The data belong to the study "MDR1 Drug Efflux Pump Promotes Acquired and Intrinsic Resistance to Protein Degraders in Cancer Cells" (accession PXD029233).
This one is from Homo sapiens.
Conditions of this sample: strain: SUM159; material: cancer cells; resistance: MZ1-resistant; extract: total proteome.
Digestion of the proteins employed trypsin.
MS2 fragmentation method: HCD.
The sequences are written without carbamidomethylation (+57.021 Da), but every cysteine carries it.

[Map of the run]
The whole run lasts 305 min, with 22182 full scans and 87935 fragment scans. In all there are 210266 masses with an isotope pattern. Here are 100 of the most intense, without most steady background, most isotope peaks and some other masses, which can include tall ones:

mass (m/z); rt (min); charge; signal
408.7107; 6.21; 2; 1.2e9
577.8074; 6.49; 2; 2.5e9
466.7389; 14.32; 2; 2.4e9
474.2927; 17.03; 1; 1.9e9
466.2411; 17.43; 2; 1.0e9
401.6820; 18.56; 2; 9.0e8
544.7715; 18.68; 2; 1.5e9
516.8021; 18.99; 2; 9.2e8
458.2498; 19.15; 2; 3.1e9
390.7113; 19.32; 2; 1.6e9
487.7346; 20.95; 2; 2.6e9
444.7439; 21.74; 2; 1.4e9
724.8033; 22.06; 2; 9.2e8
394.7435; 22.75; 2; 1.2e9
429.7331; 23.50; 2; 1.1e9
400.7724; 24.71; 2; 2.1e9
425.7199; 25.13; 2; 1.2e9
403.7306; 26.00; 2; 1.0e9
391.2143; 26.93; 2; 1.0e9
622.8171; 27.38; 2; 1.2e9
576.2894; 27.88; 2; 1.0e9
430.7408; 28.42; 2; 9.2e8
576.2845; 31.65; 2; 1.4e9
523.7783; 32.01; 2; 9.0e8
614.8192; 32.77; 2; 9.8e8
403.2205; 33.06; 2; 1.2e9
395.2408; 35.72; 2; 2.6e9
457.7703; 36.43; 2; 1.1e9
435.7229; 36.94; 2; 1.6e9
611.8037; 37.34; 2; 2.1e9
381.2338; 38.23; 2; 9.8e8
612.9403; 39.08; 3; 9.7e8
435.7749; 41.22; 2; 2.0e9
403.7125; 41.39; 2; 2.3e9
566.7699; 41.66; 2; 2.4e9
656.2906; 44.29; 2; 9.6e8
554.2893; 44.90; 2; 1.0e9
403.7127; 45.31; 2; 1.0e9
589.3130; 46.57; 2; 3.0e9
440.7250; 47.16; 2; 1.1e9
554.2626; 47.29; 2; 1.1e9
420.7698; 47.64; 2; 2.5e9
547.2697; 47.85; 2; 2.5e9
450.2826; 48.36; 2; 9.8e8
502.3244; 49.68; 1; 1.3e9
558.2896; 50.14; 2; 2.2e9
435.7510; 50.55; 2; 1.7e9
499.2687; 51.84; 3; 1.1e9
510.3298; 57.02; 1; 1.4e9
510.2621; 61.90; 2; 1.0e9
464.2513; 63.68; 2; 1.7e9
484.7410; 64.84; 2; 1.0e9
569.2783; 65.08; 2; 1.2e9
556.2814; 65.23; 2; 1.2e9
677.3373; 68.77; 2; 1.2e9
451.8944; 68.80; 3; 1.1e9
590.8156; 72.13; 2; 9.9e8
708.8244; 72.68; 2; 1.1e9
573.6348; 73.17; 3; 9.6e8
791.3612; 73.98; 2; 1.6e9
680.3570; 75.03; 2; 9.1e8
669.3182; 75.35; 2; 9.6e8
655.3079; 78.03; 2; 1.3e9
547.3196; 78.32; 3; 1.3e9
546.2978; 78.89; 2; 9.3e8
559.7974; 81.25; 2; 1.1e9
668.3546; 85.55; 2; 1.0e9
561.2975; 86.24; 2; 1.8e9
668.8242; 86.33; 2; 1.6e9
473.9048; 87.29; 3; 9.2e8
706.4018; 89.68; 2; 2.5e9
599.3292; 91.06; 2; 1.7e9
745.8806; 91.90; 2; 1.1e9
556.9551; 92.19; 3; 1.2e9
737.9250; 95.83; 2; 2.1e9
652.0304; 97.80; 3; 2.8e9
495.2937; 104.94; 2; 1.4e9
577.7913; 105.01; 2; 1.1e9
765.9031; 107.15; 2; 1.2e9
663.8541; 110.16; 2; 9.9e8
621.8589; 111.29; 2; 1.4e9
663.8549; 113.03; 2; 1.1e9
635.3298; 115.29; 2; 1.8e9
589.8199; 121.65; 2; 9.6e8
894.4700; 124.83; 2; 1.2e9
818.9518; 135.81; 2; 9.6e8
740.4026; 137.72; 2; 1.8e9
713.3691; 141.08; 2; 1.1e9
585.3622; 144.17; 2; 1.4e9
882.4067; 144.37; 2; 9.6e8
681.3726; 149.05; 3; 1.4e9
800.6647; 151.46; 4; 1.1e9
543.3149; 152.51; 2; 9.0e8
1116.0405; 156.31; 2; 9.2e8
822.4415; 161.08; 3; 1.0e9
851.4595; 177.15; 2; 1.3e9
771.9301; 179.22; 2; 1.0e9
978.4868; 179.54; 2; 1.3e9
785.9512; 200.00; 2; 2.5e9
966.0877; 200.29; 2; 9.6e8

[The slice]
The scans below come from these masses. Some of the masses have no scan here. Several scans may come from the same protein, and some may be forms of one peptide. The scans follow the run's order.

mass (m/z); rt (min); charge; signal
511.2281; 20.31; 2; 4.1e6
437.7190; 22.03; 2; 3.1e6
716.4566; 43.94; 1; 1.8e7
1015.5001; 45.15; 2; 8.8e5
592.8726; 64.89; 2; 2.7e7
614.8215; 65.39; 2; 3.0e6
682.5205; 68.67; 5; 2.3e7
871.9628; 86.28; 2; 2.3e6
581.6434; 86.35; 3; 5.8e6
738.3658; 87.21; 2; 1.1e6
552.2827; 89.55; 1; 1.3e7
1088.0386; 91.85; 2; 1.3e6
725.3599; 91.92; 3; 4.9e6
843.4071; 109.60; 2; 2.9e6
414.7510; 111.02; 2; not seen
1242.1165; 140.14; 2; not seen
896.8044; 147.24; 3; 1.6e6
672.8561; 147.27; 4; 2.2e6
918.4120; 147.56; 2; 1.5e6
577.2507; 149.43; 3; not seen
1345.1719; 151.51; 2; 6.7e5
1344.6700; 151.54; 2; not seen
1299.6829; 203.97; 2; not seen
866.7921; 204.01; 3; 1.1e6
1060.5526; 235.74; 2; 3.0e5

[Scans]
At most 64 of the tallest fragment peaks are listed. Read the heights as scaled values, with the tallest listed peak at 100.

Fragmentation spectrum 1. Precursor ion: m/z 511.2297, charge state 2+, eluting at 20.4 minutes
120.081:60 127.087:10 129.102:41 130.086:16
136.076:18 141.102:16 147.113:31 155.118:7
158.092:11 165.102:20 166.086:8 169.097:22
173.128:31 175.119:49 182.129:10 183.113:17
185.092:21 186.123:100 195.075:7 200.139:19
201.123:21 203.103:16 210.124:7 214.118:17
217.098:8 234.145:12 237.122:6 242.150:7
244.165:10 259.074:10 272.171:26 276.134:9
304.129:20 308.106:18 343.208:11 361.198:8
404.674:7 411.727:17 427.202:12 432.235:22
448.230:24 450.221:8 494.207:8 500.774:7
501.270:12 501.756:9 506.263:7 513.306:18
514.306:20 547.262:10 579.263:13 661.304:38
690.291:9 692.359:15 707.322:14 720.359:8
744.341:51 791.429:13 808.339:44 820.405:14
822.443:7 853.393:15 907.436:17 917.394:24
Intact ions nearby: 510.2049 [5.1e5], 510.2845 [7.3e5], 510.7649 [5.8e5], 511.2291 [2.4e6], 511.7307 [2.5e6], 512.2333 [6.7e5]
First choice: NVM(+15.99)NDAWR (prob. 99%)
Peaks accounted for: y1 = 175.119; y2 = 361.198; y3 = 432.235; y4 = 547.262; y5 = 661.304; y6 = 808.339; y6++ = 404.674; b2 = 214.118; y1-NH3 = 158.092; y6-CH4SO = 744.341; a2 = 186.123

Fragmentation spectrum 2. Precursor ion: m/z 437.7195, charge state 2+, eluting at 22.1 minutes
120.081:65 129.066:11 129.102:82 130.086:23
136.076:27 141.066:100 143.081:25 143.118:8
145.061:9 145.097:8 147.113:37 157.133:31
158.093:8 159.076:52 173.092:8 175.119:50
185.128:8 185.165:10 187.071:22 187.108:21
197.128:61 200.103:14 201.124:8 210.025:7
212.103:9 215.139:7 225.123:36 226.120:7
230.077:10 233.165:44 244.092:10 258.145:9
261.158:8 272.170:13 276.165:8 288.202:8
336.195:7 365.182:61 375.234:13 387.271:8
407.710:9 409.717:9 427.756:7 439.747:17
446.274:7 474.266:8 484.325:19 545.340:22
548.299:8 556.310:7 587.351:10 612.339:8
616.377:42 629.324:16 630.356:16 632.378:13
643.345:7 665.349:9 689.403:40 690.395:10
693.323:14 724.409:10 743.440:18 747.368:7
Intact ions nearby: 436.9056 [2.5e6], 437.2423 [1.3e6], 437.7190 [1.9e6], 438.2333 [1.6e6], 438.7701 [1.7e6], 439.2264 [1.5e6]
First choice: GSSSVYFK (prob. 90%)
Peaks accounted for: y1 = 147.113; y4 = 556.310; y5 = 643.345; b2 = 145.061; y1-H2O = 129.102; y1-NH3 = 130.086; imm(F) = 120.081; imm(Y) = 136.076

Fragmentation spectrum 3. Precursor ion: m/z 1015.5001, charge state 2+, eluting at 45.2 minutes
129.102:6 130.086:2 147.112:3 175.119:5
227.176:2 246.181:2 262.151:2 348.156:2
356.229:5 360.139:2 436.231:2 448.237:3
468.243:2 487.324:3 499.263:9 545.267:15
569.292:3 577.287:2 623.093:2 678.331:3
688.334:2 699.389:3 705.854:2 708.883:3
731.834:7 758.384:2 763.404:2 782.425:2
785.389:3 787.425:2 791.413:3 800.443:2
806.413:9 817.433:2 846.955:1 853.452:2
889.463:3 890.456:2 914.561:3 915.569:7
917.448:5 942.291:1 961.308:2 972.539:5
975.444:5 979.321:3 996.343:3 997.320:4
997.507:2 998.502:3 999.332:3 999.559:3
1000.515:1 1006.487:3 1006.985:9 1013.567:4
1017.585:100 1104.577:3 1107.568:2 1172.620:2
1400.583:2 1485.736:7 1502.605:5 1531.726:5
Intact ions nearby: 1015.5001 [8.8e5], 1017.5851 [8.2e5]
First choice: RVQDLSAGGQGSLTDSGPER (prob. 60%); else another sequence or form (prob. 40%)
Peaks accounted for: y1 = 175.119; y5 = 545.267; y16 = 1531.726; b4 = 499.263; b6 = 699.389; b15 = 1485.736; prec-H2O++ = 1006.487; prec-NH3++ = 1006.985

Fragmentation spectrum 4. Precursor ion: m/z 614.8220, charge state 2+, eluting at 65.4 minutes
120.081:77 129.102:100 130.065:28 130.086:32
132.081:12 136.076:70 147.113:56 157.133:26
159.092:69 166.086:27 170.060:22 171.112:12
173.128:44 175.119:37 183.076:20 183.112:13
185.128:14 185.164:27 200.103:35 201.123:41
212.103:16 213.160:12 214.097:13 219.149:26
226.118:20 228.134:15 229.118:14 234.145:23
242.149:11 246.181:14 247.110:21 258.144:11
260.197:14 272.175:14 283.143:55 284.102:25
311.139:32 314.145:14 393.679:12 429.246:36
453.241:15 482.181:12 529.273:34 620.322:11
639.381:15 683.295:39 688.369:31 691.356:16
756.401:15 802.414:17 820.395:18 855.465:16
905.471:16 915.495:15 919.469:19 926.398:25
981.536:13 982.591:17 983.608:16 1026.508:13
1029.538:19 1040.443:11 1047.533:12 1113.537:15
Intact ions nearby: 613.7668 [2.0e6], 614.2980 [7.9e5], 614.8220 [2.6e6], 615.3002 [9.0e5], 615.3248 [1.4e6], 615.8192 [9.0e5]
First choice: AQNLNPMVDVK (prob. 99%)
Peaks accounted for: y1 = 147.113; y2 = 246.181; y6 = 688.369; y7 = 802.414; y8 = 915.495; y9 = 1029.538; b2 = 200.103; b3 = 314.145; y1-H2O = 129.102; y1-NH3 = 130.086; b2-NH3 = 183.076

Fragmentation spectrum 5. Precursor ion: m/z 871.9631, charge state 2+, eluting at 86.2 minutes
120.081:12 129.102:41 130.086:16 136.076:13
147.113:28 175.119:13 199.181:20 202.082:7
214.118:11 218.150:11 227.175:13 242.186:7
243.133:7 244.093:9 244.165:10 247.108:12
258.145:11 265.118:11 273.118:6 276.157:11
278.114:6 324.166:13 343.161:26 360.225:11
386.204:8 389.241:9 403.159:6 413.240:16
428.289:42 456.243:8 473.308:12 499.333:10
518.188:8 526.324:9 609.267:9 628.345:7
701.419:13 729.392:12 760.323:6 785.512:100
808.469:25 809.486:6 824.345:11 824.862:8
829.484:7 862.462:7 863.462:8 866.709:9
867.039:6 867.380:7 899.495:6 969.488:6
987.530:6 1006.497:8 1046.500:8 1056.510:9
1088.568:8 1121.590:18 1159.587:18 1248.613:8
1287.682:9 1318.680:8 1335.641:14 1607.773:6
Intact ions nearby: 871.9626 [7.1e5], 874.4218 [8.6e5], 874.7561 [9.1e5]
First choice: VNELKLDDNEALIEK (prob. 99%)
Peaks accounted for: y1 = 147.113; y2 = 276.157; y3 = 389.241; y9 = 1046.500; y10 = 1159.587; y11 = 1287.682; b2 = 214.118; b3 = 343.161; b4 = 456.243; y1-H2O = 129.102; y1-NH3 = 130.086; y2-H2O = 258.145; prec-NH3++ = 863.462

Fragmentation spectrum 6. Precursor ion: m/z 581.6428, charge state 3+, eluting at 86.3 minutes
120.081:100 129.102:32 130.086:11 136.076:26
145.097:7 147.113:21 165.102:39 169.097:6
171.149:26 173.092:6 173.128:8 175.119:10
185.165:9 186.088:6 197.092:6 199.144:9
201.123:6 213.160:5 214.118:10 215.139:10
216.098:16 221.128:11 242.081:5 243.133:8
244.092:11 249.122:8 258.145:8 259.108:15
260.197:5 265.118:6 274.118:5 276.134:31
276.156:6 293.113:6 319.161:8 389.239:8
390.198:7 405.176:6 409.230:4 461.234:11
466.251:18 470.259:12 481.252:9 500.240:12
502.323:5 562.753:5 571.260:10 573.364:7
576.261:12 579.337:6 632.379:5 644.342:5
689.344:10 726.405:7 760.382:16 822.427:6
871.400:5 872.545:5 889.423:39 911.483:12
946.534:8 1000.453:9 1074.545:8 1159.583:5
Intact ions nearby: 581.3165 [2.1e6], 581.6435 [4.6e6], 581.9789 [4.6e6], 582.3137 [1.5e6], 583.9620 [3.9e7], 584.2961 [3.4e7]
The same neutral mass as scan 5, at another charge and at about the same time. The peaks in common include scan 5's b2, y1, y2, y3 and y10.
First choice: VNELKLDDNEALIEK (prob. 90%)
Peaks accounted for: y1 = 147.113; y2 = 276.156; y3 = 389.239; y4 = 502.323; y5 = 573.364; y10 = 1159.583; y11++ = 644.342; y14++ = 822.427; b2 = 214.118; y1-H2O = 129.102; y1-NH3 = 130.086; y2-H2O = 258.145; b2-NH3 = 197.092

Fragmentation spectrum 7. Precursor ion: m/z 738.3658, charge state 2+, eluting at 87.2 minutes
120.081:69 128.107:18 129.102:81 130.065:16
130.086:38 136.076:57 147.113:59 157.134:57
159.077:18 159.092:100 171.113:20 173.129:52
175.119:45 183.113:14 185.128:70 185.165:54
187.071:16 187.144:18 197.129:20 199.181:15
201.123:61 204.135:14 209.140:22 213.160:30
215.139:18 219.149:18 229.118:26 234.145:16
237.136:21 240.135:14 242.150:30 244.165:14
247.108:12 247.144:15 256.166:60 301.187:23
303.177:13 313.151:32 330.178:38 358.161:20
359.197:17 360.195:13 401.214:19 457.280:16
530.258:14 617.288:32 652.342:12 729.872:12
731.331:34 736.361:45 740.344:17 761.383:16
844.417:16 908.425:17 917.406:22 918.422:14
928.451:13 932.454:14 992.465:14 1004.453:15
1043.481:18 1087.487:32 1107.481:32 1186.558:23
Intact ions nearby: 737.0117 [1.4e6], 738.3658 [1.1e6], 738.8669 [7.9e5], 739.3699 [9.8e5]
First choice: ALALDCEM(+15.99)VGVGPK (prob. 99%)
Peaks accounted for: y1 = 147.113; y2 = 244.165; y3 = 301.187; y5 = 457.280; y10 = 1107.481; b2 = 185.128; b3 = 256.166; y1-H2O = 129.102; y1-NH3 = 130.086; y9-CH4SO = 928.451; y10-CH4SO = 1043.481; a2 = 157.134

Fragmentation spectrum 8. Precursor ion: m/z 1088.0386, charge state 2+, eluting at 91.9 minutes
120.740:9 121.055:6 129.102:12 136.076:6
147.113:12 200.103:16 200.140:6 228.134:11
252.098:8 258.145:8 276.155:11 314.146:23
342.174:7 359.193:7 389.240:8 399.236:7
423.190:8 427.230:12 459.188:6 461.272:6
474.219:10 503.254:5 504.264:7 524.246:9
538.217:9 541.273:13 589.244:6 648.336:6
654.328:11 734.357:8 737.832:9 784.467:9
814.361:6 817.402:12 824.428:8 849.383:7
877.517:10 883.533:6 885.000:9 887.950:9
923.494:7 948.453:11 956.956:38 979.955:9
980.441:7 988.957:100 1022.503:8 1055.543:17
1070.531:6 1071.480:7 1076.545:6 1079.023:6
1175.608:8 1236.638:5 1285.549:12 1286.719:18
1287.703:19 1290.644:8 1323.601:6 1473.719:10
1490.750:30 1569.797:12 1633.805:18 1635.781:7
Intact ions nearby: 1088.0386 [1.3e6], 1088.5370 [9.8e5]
First choice: AQNLNPM(+15.99)VDVKVDTEDIEK via the M+1 peak (prob. 98%)
Peaks accounted for: y1 = 147.113; y2 = 276.155; y3 = 389.240; y4 = 504.264; y6 = 734.357; y7 = 849.383; y8 = 948.453; y9 = 1076.545; y10 = 1175.608; y11 = 1290.644; y14 = 1633.805; y14++ = 817.402; b2 = 200.103; b3 = 314.146; b4 = 427.230; b5 = 541.273; y1-H2O = 129.102; y2-H2O = 258.145; y14-CH4SO = 1569.797; b5-NH3 = 524.246; a4 = 399.236; prec-CH4SO++ = 1055.543; prec-NH3++ = 1079.023; internal-NLN = 342.174; internal-PM(+15.99)VD = 459.188

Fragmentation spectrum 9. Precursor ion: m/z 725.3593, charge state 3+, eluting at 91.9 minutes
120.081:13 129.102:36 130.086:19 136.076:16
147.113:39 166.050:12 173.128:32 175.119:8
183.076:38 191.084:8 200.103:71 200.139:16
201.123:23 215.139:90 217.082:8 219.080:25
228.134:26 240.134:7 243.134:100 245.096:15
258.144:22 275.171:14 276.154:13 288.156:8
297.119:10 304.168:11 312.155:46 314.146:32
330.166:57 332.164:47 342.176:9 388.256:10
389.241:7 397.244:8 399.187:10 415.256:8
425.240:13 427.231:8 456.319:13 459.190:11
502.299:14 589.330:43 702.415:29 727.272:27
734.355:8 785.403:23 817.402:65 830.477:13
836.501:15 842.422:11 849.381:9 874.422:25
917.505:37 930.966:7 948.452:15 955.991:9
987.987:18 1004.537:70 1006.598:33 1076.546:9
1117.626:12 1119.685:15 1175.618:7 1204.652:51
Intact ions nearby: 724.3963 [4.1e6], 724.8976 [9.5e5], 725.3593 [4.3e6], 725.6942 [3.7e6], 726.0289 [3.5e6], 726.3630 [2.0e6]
Relative to scan 4, the neutral mass is about 945.43 Da heavier. Recurring here: that scan's b2, b3 and y1.
First choice: AQNLNPM(+15.99)VDVKVDTEDIEK (prob. 99%)
Peaks accounted for: y1 = 147.113; y2 = 276.154; y3 = 389.241; y6 = 734.355; y7 = 849.381; y8 = 948.452; y9 = 1076.546; y10 = 1175.618; y14++ = 817.402; y15++ = 874.422; y16++ = 930.966; y17++ = 987.987; b2 = 200.103; b3 = 314.146; b4 = 427.231; y1-H2O = 129.102; y1-NH3 = 130.086; y2-H2O = 258.144; y14-CH4SO++ = 785.403; y15-CH4SO++ = 842.422; y17-CH4SO++ = 955.991; b2-NH3 = 183.076; b3-NH3 = 297.119; internal-NLN = 342.176; internal-PM(+15.99)VD = 459.190
Probably co-isolated: IESLSSQLSNLQK (2+), giving b2 = 243.134; y2 = 275.171; b3 = 330.166; y3 = 388.256; y4 = 502.299; y5 = 589.330; y6 = 702.415; y7 = 830.477; y8 = 917.505; y9 = 1004.537; y10 = 1117.626; y11 = 1204.652

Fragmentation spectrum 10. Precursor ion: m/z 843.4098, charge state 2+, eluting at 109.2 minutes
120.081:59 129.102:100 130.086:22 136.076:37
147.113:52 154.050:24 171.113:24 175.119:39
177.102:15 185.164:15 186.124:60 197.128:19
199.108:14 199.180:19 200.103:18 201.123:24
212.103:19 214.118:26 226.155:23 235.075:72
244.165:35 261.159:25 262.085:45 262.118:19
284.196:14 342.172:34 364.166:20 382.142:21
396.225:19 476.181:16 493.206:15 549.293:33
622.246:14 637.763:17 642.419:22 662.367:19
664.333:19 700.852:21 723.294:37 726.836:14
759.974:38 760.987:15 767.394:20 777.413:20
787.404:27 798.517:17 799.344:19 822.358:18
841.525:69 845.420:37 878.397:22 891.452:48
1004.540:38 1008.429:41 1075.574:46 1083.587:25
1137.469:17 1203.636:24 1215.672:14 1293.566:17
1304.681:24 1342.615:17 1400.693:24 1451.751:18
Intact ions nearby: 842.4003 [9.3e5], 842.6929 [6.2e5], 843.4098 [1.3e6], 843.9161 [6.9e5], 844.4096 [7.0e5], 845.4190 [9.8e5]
First choice: SM(+15.99)FTQALNLDSTSVR (prob. 99%)
Peaks accounted for: y1 = 175.119; y5 = 549.293; y6 = 664.333; y7 = 777.413; y8 = 891.452; y9 = 1004.540; y10 = 1075.574; y11 = 1203.636; y12 = 1304.681; y13 = 1451.751; b2 = 235.075; b3 = 382.142; b8-CH4SO = 845.420; imm(F) = 120.081

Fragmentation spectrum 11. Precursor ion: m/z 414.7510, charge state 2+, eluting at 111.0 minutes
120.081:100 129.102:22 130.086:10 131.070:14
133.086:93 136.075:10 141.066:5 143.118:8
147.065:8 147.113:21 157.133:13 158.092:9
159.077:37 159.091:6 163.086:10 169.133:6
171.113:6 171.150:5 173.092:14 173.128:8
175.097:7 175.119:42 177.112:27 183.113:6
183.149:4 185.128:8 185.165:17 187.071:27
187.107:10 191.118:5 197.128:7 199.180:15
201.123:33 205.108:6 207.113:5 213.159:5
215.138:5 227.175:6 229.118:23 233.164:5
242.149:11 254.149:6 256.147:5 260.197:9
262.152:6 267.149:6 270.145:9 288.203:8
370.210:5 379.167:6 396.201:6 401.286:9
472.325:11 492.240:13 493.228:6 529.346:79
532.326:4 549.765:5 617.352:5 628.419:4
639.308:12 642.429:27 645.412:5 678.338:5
First choice: DALGALLR (prob. 98%)
Peaks accounted for: y1 = 175.119; y2 = 288.203; y3 = 401.286; y4 = 472.325; y5 = 529.346; y6 = 642.429; b2 = 187.071; y1-NH3 = 158.092; a2 = 159.077; internal-ALG = 242.149

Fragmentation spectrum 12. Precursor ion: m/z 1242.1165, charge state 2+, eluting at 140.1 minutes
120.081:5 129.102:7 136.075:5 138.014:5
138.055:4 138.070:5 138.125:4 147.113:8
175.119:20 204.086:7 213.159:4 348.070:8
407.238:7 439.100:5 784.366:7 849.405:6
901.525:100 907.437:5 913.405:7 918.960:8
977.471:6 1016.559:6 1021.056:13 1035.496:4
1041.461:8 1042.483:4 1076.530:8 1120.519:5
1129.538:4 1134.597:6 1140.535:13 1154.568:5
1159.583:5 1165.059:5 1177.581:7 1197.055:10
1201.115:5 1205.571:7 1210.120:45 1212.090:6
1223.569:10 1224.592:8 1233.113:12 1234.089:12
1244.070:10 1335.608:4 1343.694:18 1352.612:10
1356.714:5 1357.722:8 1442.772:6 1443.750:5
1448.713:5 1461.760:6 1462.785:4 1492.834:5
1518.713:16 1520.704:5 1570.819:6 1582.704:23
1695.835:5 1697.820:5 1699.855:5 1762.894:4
First choice: GLTM(+15.99)LDHEQVTPEDPGAQFLIR (prob. 90%)
Peaks accounted for: y1 = 175.119; y8 = 901.525; y9 = 1016.559; y12 = 1343.694; y13 = 1442.772; y14 = 1570.819; y15 = 1699.855; y16++ = 918.960; b7 = 784.366; b8 = 913.405; b9 = 1041.461; b10 = 1140.535; b14 = 1582.704; b8-CH4SO = 849.405; b9-CH4SO = 977.471; b10-CH4SO = 1076.530; b11-CH4SO = 1177.581; b11-H2O = 1223.569; b14-CH4SO = 1518.713; prec-CH4SO++ = 1210.120; prec-H2O++ = 1233.113; imm(F) = 120.081

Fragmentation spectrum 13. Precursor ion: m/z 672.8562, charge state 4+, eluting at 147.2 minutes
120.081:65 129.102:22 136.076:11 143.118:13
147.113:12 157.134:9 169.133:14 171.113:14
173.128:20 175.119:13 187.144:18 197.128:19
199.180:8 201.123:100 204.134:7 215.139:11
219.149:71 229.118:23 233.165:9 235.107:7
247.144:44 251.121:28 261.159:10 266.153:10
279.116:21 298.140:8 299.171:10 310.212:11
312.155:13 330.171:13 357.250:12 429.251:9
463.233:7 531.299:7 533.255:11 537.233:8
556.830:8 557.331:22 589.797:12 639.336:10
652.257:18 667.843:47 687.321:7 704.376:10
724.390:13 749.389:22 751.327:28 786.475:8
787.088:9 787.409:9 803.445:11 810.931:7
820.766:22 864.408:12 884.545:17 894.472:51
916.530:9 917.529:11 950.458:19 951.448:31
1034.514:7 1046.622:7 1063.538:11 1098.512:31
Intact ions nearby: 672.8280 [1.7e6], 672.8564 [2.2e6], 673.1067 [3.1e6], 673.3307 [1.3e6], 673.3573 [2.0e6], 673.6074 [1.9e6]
First choice: DITLTNDKPATAIGVIGNFTDAERR (prob. 90%)
Peaks accounted for: y1 = 175.119; y4 = 531.299; y4++ = 266.153; y9++ = 533.255; y10++ = 589.797; y11++ = 639.336; y12++ = 667.843; y13++ = 724.390; y17++ = 894.472; y21+++ = 749.389; y22+++ = 787.088; y23+++ = 820.766; b2 = 229.118; b3-H2O = 312.155; b16-H2O++ = 803.445; a2 = 201.123; imm(F) = 120.081

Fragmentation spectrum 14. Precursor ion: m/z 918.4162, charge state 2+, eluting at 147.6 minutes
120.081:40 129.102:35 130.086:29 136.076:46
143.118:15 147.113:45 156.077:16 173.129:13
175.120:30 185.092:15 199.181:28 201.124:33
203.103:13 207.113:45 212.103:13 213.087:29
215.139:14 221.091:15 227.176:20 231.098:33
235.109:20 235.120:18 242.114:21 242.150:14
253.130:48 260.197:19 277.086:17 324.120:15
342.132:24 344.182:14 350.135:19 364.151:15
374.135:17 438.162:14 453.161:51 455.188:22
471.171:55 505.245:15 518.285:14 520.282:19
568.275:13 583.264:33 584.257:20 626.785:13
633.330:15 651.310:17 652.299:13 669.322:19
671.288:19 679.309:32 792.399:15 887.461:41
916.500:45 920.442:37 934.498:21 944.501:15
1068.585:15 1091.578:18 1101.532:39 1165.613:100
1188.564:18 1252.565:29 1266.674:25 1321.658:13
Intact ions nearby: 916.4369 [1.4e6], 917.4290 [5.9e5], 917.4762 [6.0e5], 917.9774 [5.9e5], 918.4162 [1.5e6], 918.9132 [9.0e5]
First choice: (-17.03)-QETELSPEM(+15.99)ISSGSWR (prob. 90%)
Peaks accounted for: y1 = 175.120; y4 = 505.245; y6 = 679.309; y7 = 792.399; y10++ = 583.264; y11 = 1252.565; y11++ = 626.785; b3 = 342.132; b4 = 471.171; b5 = 584.257; b6 = 671.288; y10-CH4SO = 1101.532; y11-CH4SO = 1188.564; b3-H2O = 324.120; b4-H2O = 453.161; a2 = 213.087; internal-TEL = 344.182; internal-PEM(+15.99) = 374.135
Probably co-isolated: DGPNALTPPPTTPEWIK (2+), giving y1 = 147.113; y2 = 260.197; b5 = 455.188; b6 = 568.275; b7 = 669.322; y11 = 1266.674

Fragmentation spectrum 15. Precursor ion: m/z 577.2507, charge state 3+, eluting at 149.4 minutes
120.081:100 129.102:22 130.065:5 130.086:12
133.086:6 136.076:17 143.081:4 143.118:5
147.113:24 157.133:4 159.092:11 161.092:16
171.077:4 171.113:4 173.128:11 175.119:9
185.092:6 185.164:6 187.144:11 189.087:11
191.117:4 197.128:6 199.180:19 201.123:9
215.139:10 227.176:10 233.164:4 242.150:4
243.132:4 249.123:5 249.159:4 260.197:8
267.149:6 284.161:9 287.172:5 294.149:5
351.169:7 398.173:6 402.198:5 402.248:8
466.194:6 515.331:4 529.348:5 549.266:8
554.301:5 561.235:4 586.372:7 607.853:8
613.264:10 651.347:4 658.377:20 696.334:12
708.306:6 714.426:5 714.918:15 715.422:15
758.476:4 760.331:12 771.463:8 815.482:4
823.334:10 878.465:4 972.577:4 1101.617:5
First choice: DPPHNN(+0.98)FFFFDGM(+15.99)K (prob. 65%); else DPPHN(+0.98)NFFFFDGM(+15.99)K (prob. 25%)
Peaks accounted for, taking the likeliest candidate: y1 = 147.113; y2 = 294.149; y3 = 351.169; y4 = 466.194; y5 = 613.264; y6 = 760.331; b5 = 561.235; b7 = 823.334; y1-H2O = 129.102; y1-NH3 = 130.086; y3-CH4SO = 287.172; y4-CH4SO = 402.198; y5-CH4SO = 549.266; y6-CH4SO = 696.334; a2 = 185.092; internal-PPHNN(+0.98)F = 708.306; imm(F) = 120.081

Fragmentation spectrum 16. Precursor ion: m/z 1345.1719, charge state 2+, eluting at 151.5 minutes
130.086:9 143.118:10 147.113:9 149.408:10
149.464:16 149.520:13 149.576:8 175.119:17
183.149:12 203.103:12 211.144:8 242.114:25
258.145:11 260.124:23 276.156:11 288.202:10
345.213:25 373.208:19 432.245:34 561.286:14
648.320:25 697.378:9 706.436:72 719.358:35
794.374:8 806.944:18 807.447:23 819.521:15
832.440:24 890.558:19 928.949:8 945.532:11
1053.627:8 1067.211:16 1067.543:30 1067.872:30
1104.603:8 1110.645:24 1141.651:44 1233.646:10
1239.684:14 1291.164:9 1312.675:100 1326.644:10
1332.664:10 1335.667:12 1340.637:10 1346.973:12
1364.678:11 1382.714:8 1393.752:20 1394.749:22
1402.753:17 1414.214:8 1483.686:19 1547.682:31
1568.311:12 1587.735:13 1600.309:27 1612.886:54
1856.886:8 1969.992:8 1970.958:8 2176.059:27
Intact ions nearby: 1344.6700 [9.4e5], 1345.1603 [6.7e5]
First choice: ARIPFYGSYTEM(+15.99)DPVIIASEGVEK via the M+1 peak (prob. 90%)
Peaks accounted for: y1 = 147.113; y2 = 276.156; y4 = 432.245; y5 = 561.286; y6 = 648.320; y7 = 719.358; y8 = 832.440; y9 = 945.532; y11 = 1141.651; b13 = 1547.682; b16 = 1856.886; b16++ = 928.949; b17 = 1969.992; y1-NH3 = 130.086; y2-H2O = 258.145; b13-CH4SO = 1483.686; prec-CH4SO++ = 1312.675; prec-H2O++ = 1335.667

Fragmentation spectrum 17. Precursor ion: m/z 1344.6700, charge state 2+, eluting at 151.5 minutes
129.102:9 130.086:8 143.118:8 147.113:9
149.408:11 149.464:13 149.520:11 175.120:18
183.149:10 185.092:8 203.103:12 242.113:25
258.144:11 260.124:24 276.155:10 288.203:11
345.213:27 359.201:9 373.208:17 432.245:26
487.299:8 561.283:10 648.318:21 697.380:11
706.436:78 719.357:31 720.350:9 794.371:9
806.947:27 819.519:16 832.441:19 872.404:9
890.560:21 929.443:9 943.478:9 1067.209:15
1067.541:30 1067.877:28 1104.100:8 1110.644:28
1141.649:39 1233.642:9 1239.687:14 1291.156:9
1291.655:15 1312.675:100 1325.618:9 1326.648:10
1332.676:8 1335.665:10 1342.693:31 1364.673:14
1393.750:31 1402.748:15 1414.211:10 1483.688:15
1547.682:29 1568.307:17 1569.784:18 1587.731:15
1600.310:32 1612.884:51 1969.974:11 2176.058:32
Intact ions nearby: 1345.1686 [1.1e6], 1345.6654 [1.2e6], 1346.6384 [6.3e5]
First choice: ARIPFYGSYTEM(+15.99)DPVIIASEGVEK (prob. 90%)
Peaks accounted for: y1 = 147.113; y2 = 276.155; y4 = 432.245; y5 = 561.283; y6 = 648.318; y7 = 719.357; y8 = 832.441; y11 = 1141.649; b13 = 1547.682; b15++ = 872.404; b17 = 1969.974; y1-H2O = 129.102; y1-NH3 = 130.086; y2-H2O = 258.144; b13-CH4SO = 1483.688; prec-H2O++ = 1335.665

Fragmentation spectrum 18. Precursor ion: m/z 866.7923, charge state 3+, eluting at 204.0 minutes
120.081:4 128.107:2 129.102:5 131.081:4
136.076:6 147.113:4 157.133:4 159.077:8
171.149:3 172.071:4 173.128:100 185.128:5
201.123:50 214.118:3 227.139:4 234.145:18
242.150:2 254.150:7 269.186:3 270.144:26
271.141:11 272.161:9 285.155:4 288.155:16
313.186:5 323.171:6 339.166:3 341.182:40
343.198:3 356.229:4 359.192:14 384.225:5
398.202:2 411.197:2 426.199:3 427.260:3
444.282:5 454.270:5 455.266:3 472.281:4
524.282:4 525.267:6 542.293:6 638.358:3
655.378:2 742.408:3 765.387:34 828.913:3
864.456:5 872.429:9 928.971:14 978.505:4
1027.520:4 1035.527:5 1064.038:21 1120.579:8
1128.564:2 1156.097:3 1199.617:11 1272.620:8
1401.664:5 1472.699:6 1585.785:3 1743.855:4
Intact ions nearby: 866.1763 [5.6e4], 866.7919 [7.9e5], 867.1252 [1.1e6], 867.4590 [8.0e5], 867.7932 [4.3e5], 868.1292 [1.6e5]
First choice: SLSALGNVISALAEGSTYVPYRDSK (prob. 90%)
Peaks accounted for: y1 = 147.113; y2 = 234.145; y6 = 765.387; y7 = 864.456; y8 = 1027.520; y9 = 1128.564; y11 = 1272.620; y12 = 1401.664; y13 = 1472.699; y14 = 1585.785; y15++ = 828.913; y16 = 1743.855; y16++ = 872.429; y17++ = 928.971; y18++ = 978.505; y19++ = 1035.527; y20++ = 1064.038; y21++ = 1120.579; y22++ = 1156.097; y23++ = 1199.617; b2 = 201.123; b3 = 288.155; b4 = 359.192; b5 = 472.281; b8 = 742.408; y1-H2O = 129.102; b3-H2O = 270.144; b4-H2O = 341.182; b5-H2O = 454.270; a2 = 173.128; a5 = 444.282; internal-SA-CO = 131.081; internal-AL-CO = 157.133; internal-SA = 159.077; internal-GN = 172.071; internal-AL = 185.128; internal-NV = 214.118; internal-ALG = 242.150; internal-LSA-H2O = 254.150; internal-GNV = 271.141; internal-LSA = 272.161; internal-LGN = 285.155; internal-SALA = 343.198; internal-LGNV = 384.225; imm(Y) = 136.076

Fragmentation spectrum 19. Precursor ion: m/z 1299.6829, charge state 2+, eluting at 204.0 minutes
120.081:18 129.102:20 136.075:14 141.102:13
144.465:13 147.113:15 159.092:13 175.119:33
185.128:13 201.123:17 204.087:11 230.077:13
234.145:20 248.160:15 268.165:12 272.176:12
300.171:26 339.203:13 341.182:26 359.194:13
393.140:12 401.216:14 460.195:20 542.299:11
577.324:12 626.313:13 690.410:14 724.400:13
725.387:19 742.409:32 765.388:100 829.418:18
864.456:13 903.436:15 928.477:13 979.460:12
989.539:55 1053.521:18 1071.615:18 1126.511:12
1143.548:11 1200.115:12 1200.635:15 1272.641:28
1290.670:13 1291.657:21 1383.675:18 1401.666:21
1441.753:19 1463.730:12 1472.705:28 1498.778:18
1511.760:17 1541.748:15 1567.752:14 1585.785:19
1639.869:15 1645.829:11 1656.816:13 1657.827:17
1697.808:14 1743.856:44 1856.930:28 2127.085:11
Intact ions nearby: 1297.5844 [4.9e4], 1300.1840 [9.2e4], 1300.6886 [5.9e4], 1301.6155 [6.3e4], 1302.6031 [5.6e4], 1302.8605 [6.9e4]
Same neutral mass as scan 18, in a different charge state and at about the same time. Recurring here: that scan's y1, y2, y6, y7, y12, y13, y14 and y16.
First choice: SLSALGNVISALAEGSTYVPYRDSK (prob. 99%)
Peaks accounted for: y1 = 147.113; y2 = 234.145; y6 = 765.388; y7 = 864.456; y12 = 1401.666; y13 = 1472.705; y14 = 1585.785; y15 = 1656.816; y16 = 1743.856; y17 = 1856.930; y20 = 2127.085; b2 = 201.123; b4 = 359.194; b8 = 742.409; y1-H2O = 129.102; b4-H2O = 341.182; b7-NH3 = 626.313; b8-H2O = 724.400; b8-NH3 = 725.387; prec-H2O++ = 1290.670; internal-AL = 185.128; imm(Y) = 136.075; y15 M+1 = 1657.827

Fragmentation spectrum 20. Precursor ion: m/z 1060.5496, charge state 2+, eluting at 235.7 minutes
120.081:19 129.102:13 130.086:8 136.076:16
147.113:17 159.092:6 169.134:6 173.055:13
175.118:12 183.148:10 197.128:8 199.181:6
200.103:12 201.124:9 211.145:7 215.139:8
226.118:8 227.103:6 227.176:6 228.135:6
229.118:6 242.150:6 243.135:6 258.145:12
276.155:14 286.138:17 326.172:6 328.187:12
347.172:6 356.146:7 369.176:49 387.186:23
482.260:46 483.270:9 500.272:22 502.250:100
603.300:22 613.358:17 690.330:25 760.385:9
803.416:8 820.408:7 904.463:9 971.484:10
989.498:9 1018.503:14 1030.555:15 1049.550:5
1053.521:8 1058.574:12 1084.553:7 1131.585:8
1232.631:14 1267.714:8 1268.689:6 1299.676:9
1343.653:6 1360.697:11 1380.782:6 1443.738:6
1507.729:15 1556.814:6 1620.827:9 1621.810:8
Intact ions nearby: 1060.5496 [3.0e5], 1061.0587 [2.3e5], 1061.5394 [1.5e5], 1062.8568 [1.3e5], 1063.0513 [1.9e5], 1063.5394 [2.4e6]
First choice: (+43.01)-EITLLM(+15.99)QTLNTLSTPEEK (prob. 90%)
Peaks accounted for: y1 = 147.113; y2 = 276.155; y4 = 502.250; y5 = 603.300; y6 = 690.330; y7 = 803.416; y8 = 904.463; y9 = 1018.503; y10 = 1131.585; y11 = 1232.631; y12 = 1360.697; y13 = 1507.729; y14 = 1620.827; b1 = 173.055; b2 = 286.138; b3 = 387.186; b4 = 500.272; b5 = 613.358; b6 = 760.385; b8 = 989.498; y1-H2O = 129.102; y1-NH3 = 130.086; y12-NH3 = 1343.653; y13-CH4SO = 1443.738; y14-CH4SO = 1556.814; b3-H2O = 369.176; b4-H2O = 482.260; b8-H2O = 971.484; b11-H2O = 1299.676; a2 = 258.145; internal-IT-H2O = 197.128; internal-LL-CO = 199.181; internal-LS = 201.124; internal-IT = 215.139; internal-PE = 227.103; internal-LL = 227.176; internal-LN = 228.135; internal-PEE = 356.146

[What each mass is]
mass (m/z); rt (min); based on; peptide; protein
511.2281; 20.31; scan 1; NVM(+15.99)NDAWR; IDE
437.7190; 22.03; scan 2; GSSSVYFK; DOP1B
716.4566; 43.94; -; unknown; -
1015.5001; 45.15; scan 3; RVQDLSAGGQGSLTDSGPER (uncertain); TXLNA, if the peptide is right
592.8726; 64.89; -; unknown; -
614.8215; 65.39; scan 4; AQNLNPMVDVK; SAE1
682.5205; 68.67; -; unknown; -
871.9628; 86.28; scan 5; VNELKLDDNEALIEK; SRP54
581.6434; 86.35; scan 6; VNELKLDDNEALIEK; SRP54
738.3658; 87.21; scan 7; ALALDCEM(+15.99)VGVGPK; REXO4
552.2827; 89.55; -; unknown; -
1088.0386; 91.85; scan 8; AQNLNPM(+15.99)VDVKVDTEDIEK via the M+1 peak; SAE1
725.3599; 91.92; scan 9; AQNLNPM(+15.99)VDVKVDTEDIEK; SAE1
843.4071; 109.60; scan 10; SM(+15.99)FTQALNLDSTSVR; URB1
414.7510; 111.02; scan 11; DALGALLR; MON1B
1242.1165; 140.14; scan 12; GLTM(+15.99)LDHEQVTPEDPGAQFLIR; SAE1
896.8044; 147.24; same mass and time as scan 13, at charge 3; DITLTNDKPATAIGVIGNFTDAERR; KIF5B
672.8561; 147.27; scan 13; DITLTNDKPATAIGVIGNFTDAERR; KIF5B
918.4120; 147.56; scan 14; (-17.03)-QETELSPEM(+15.99)ISSGSWR; FARSA
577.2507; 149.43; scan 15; DPPHNN(+0.98)FFFFDGM(+15.99)K (site uncertain); SAE1
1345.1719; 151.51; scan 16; ARIPFYGSYTEM(+15.99)DPVIIASEGVEK via the M+1 peak; SRP54
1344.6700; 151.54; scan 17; ARIPFYGSYTEM(+15.99)DPVIIASEGVEK; SRP54
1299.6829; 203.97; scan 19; SLSALGNVISALAEGSTYVPYRDSK; KIF5B
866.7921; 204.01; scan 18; SLSALGNVISALAEGSTYVPYRDSK; KIF5B
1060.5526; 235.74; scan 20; (+43.01)-EITLLM(+15.99)QTLNTLSTPEEK; TXLNA

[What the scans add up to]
- Scans 4, 8, 9, 12 and 15: 4 peptides of SUMO-activating enzyme subunit 1 (SAE1, Q9UBE0). These scans cover residues 62-83, 99-117 and 322-335 of its 346 residues.
- Scans 5, 6, 16 and 17: 2 peptides of Signal recognition particle subunit SRP54 (SRP54, P61011). These scans cover residues 155-178 and 307-321 of its 504 residues.
- Scans 13, 18 and 19: 2 peptides of Kinesin-1 heavy chain (KIF5B, P33176). These scans cover residues 257-281 and 395-419 of its 963 residues.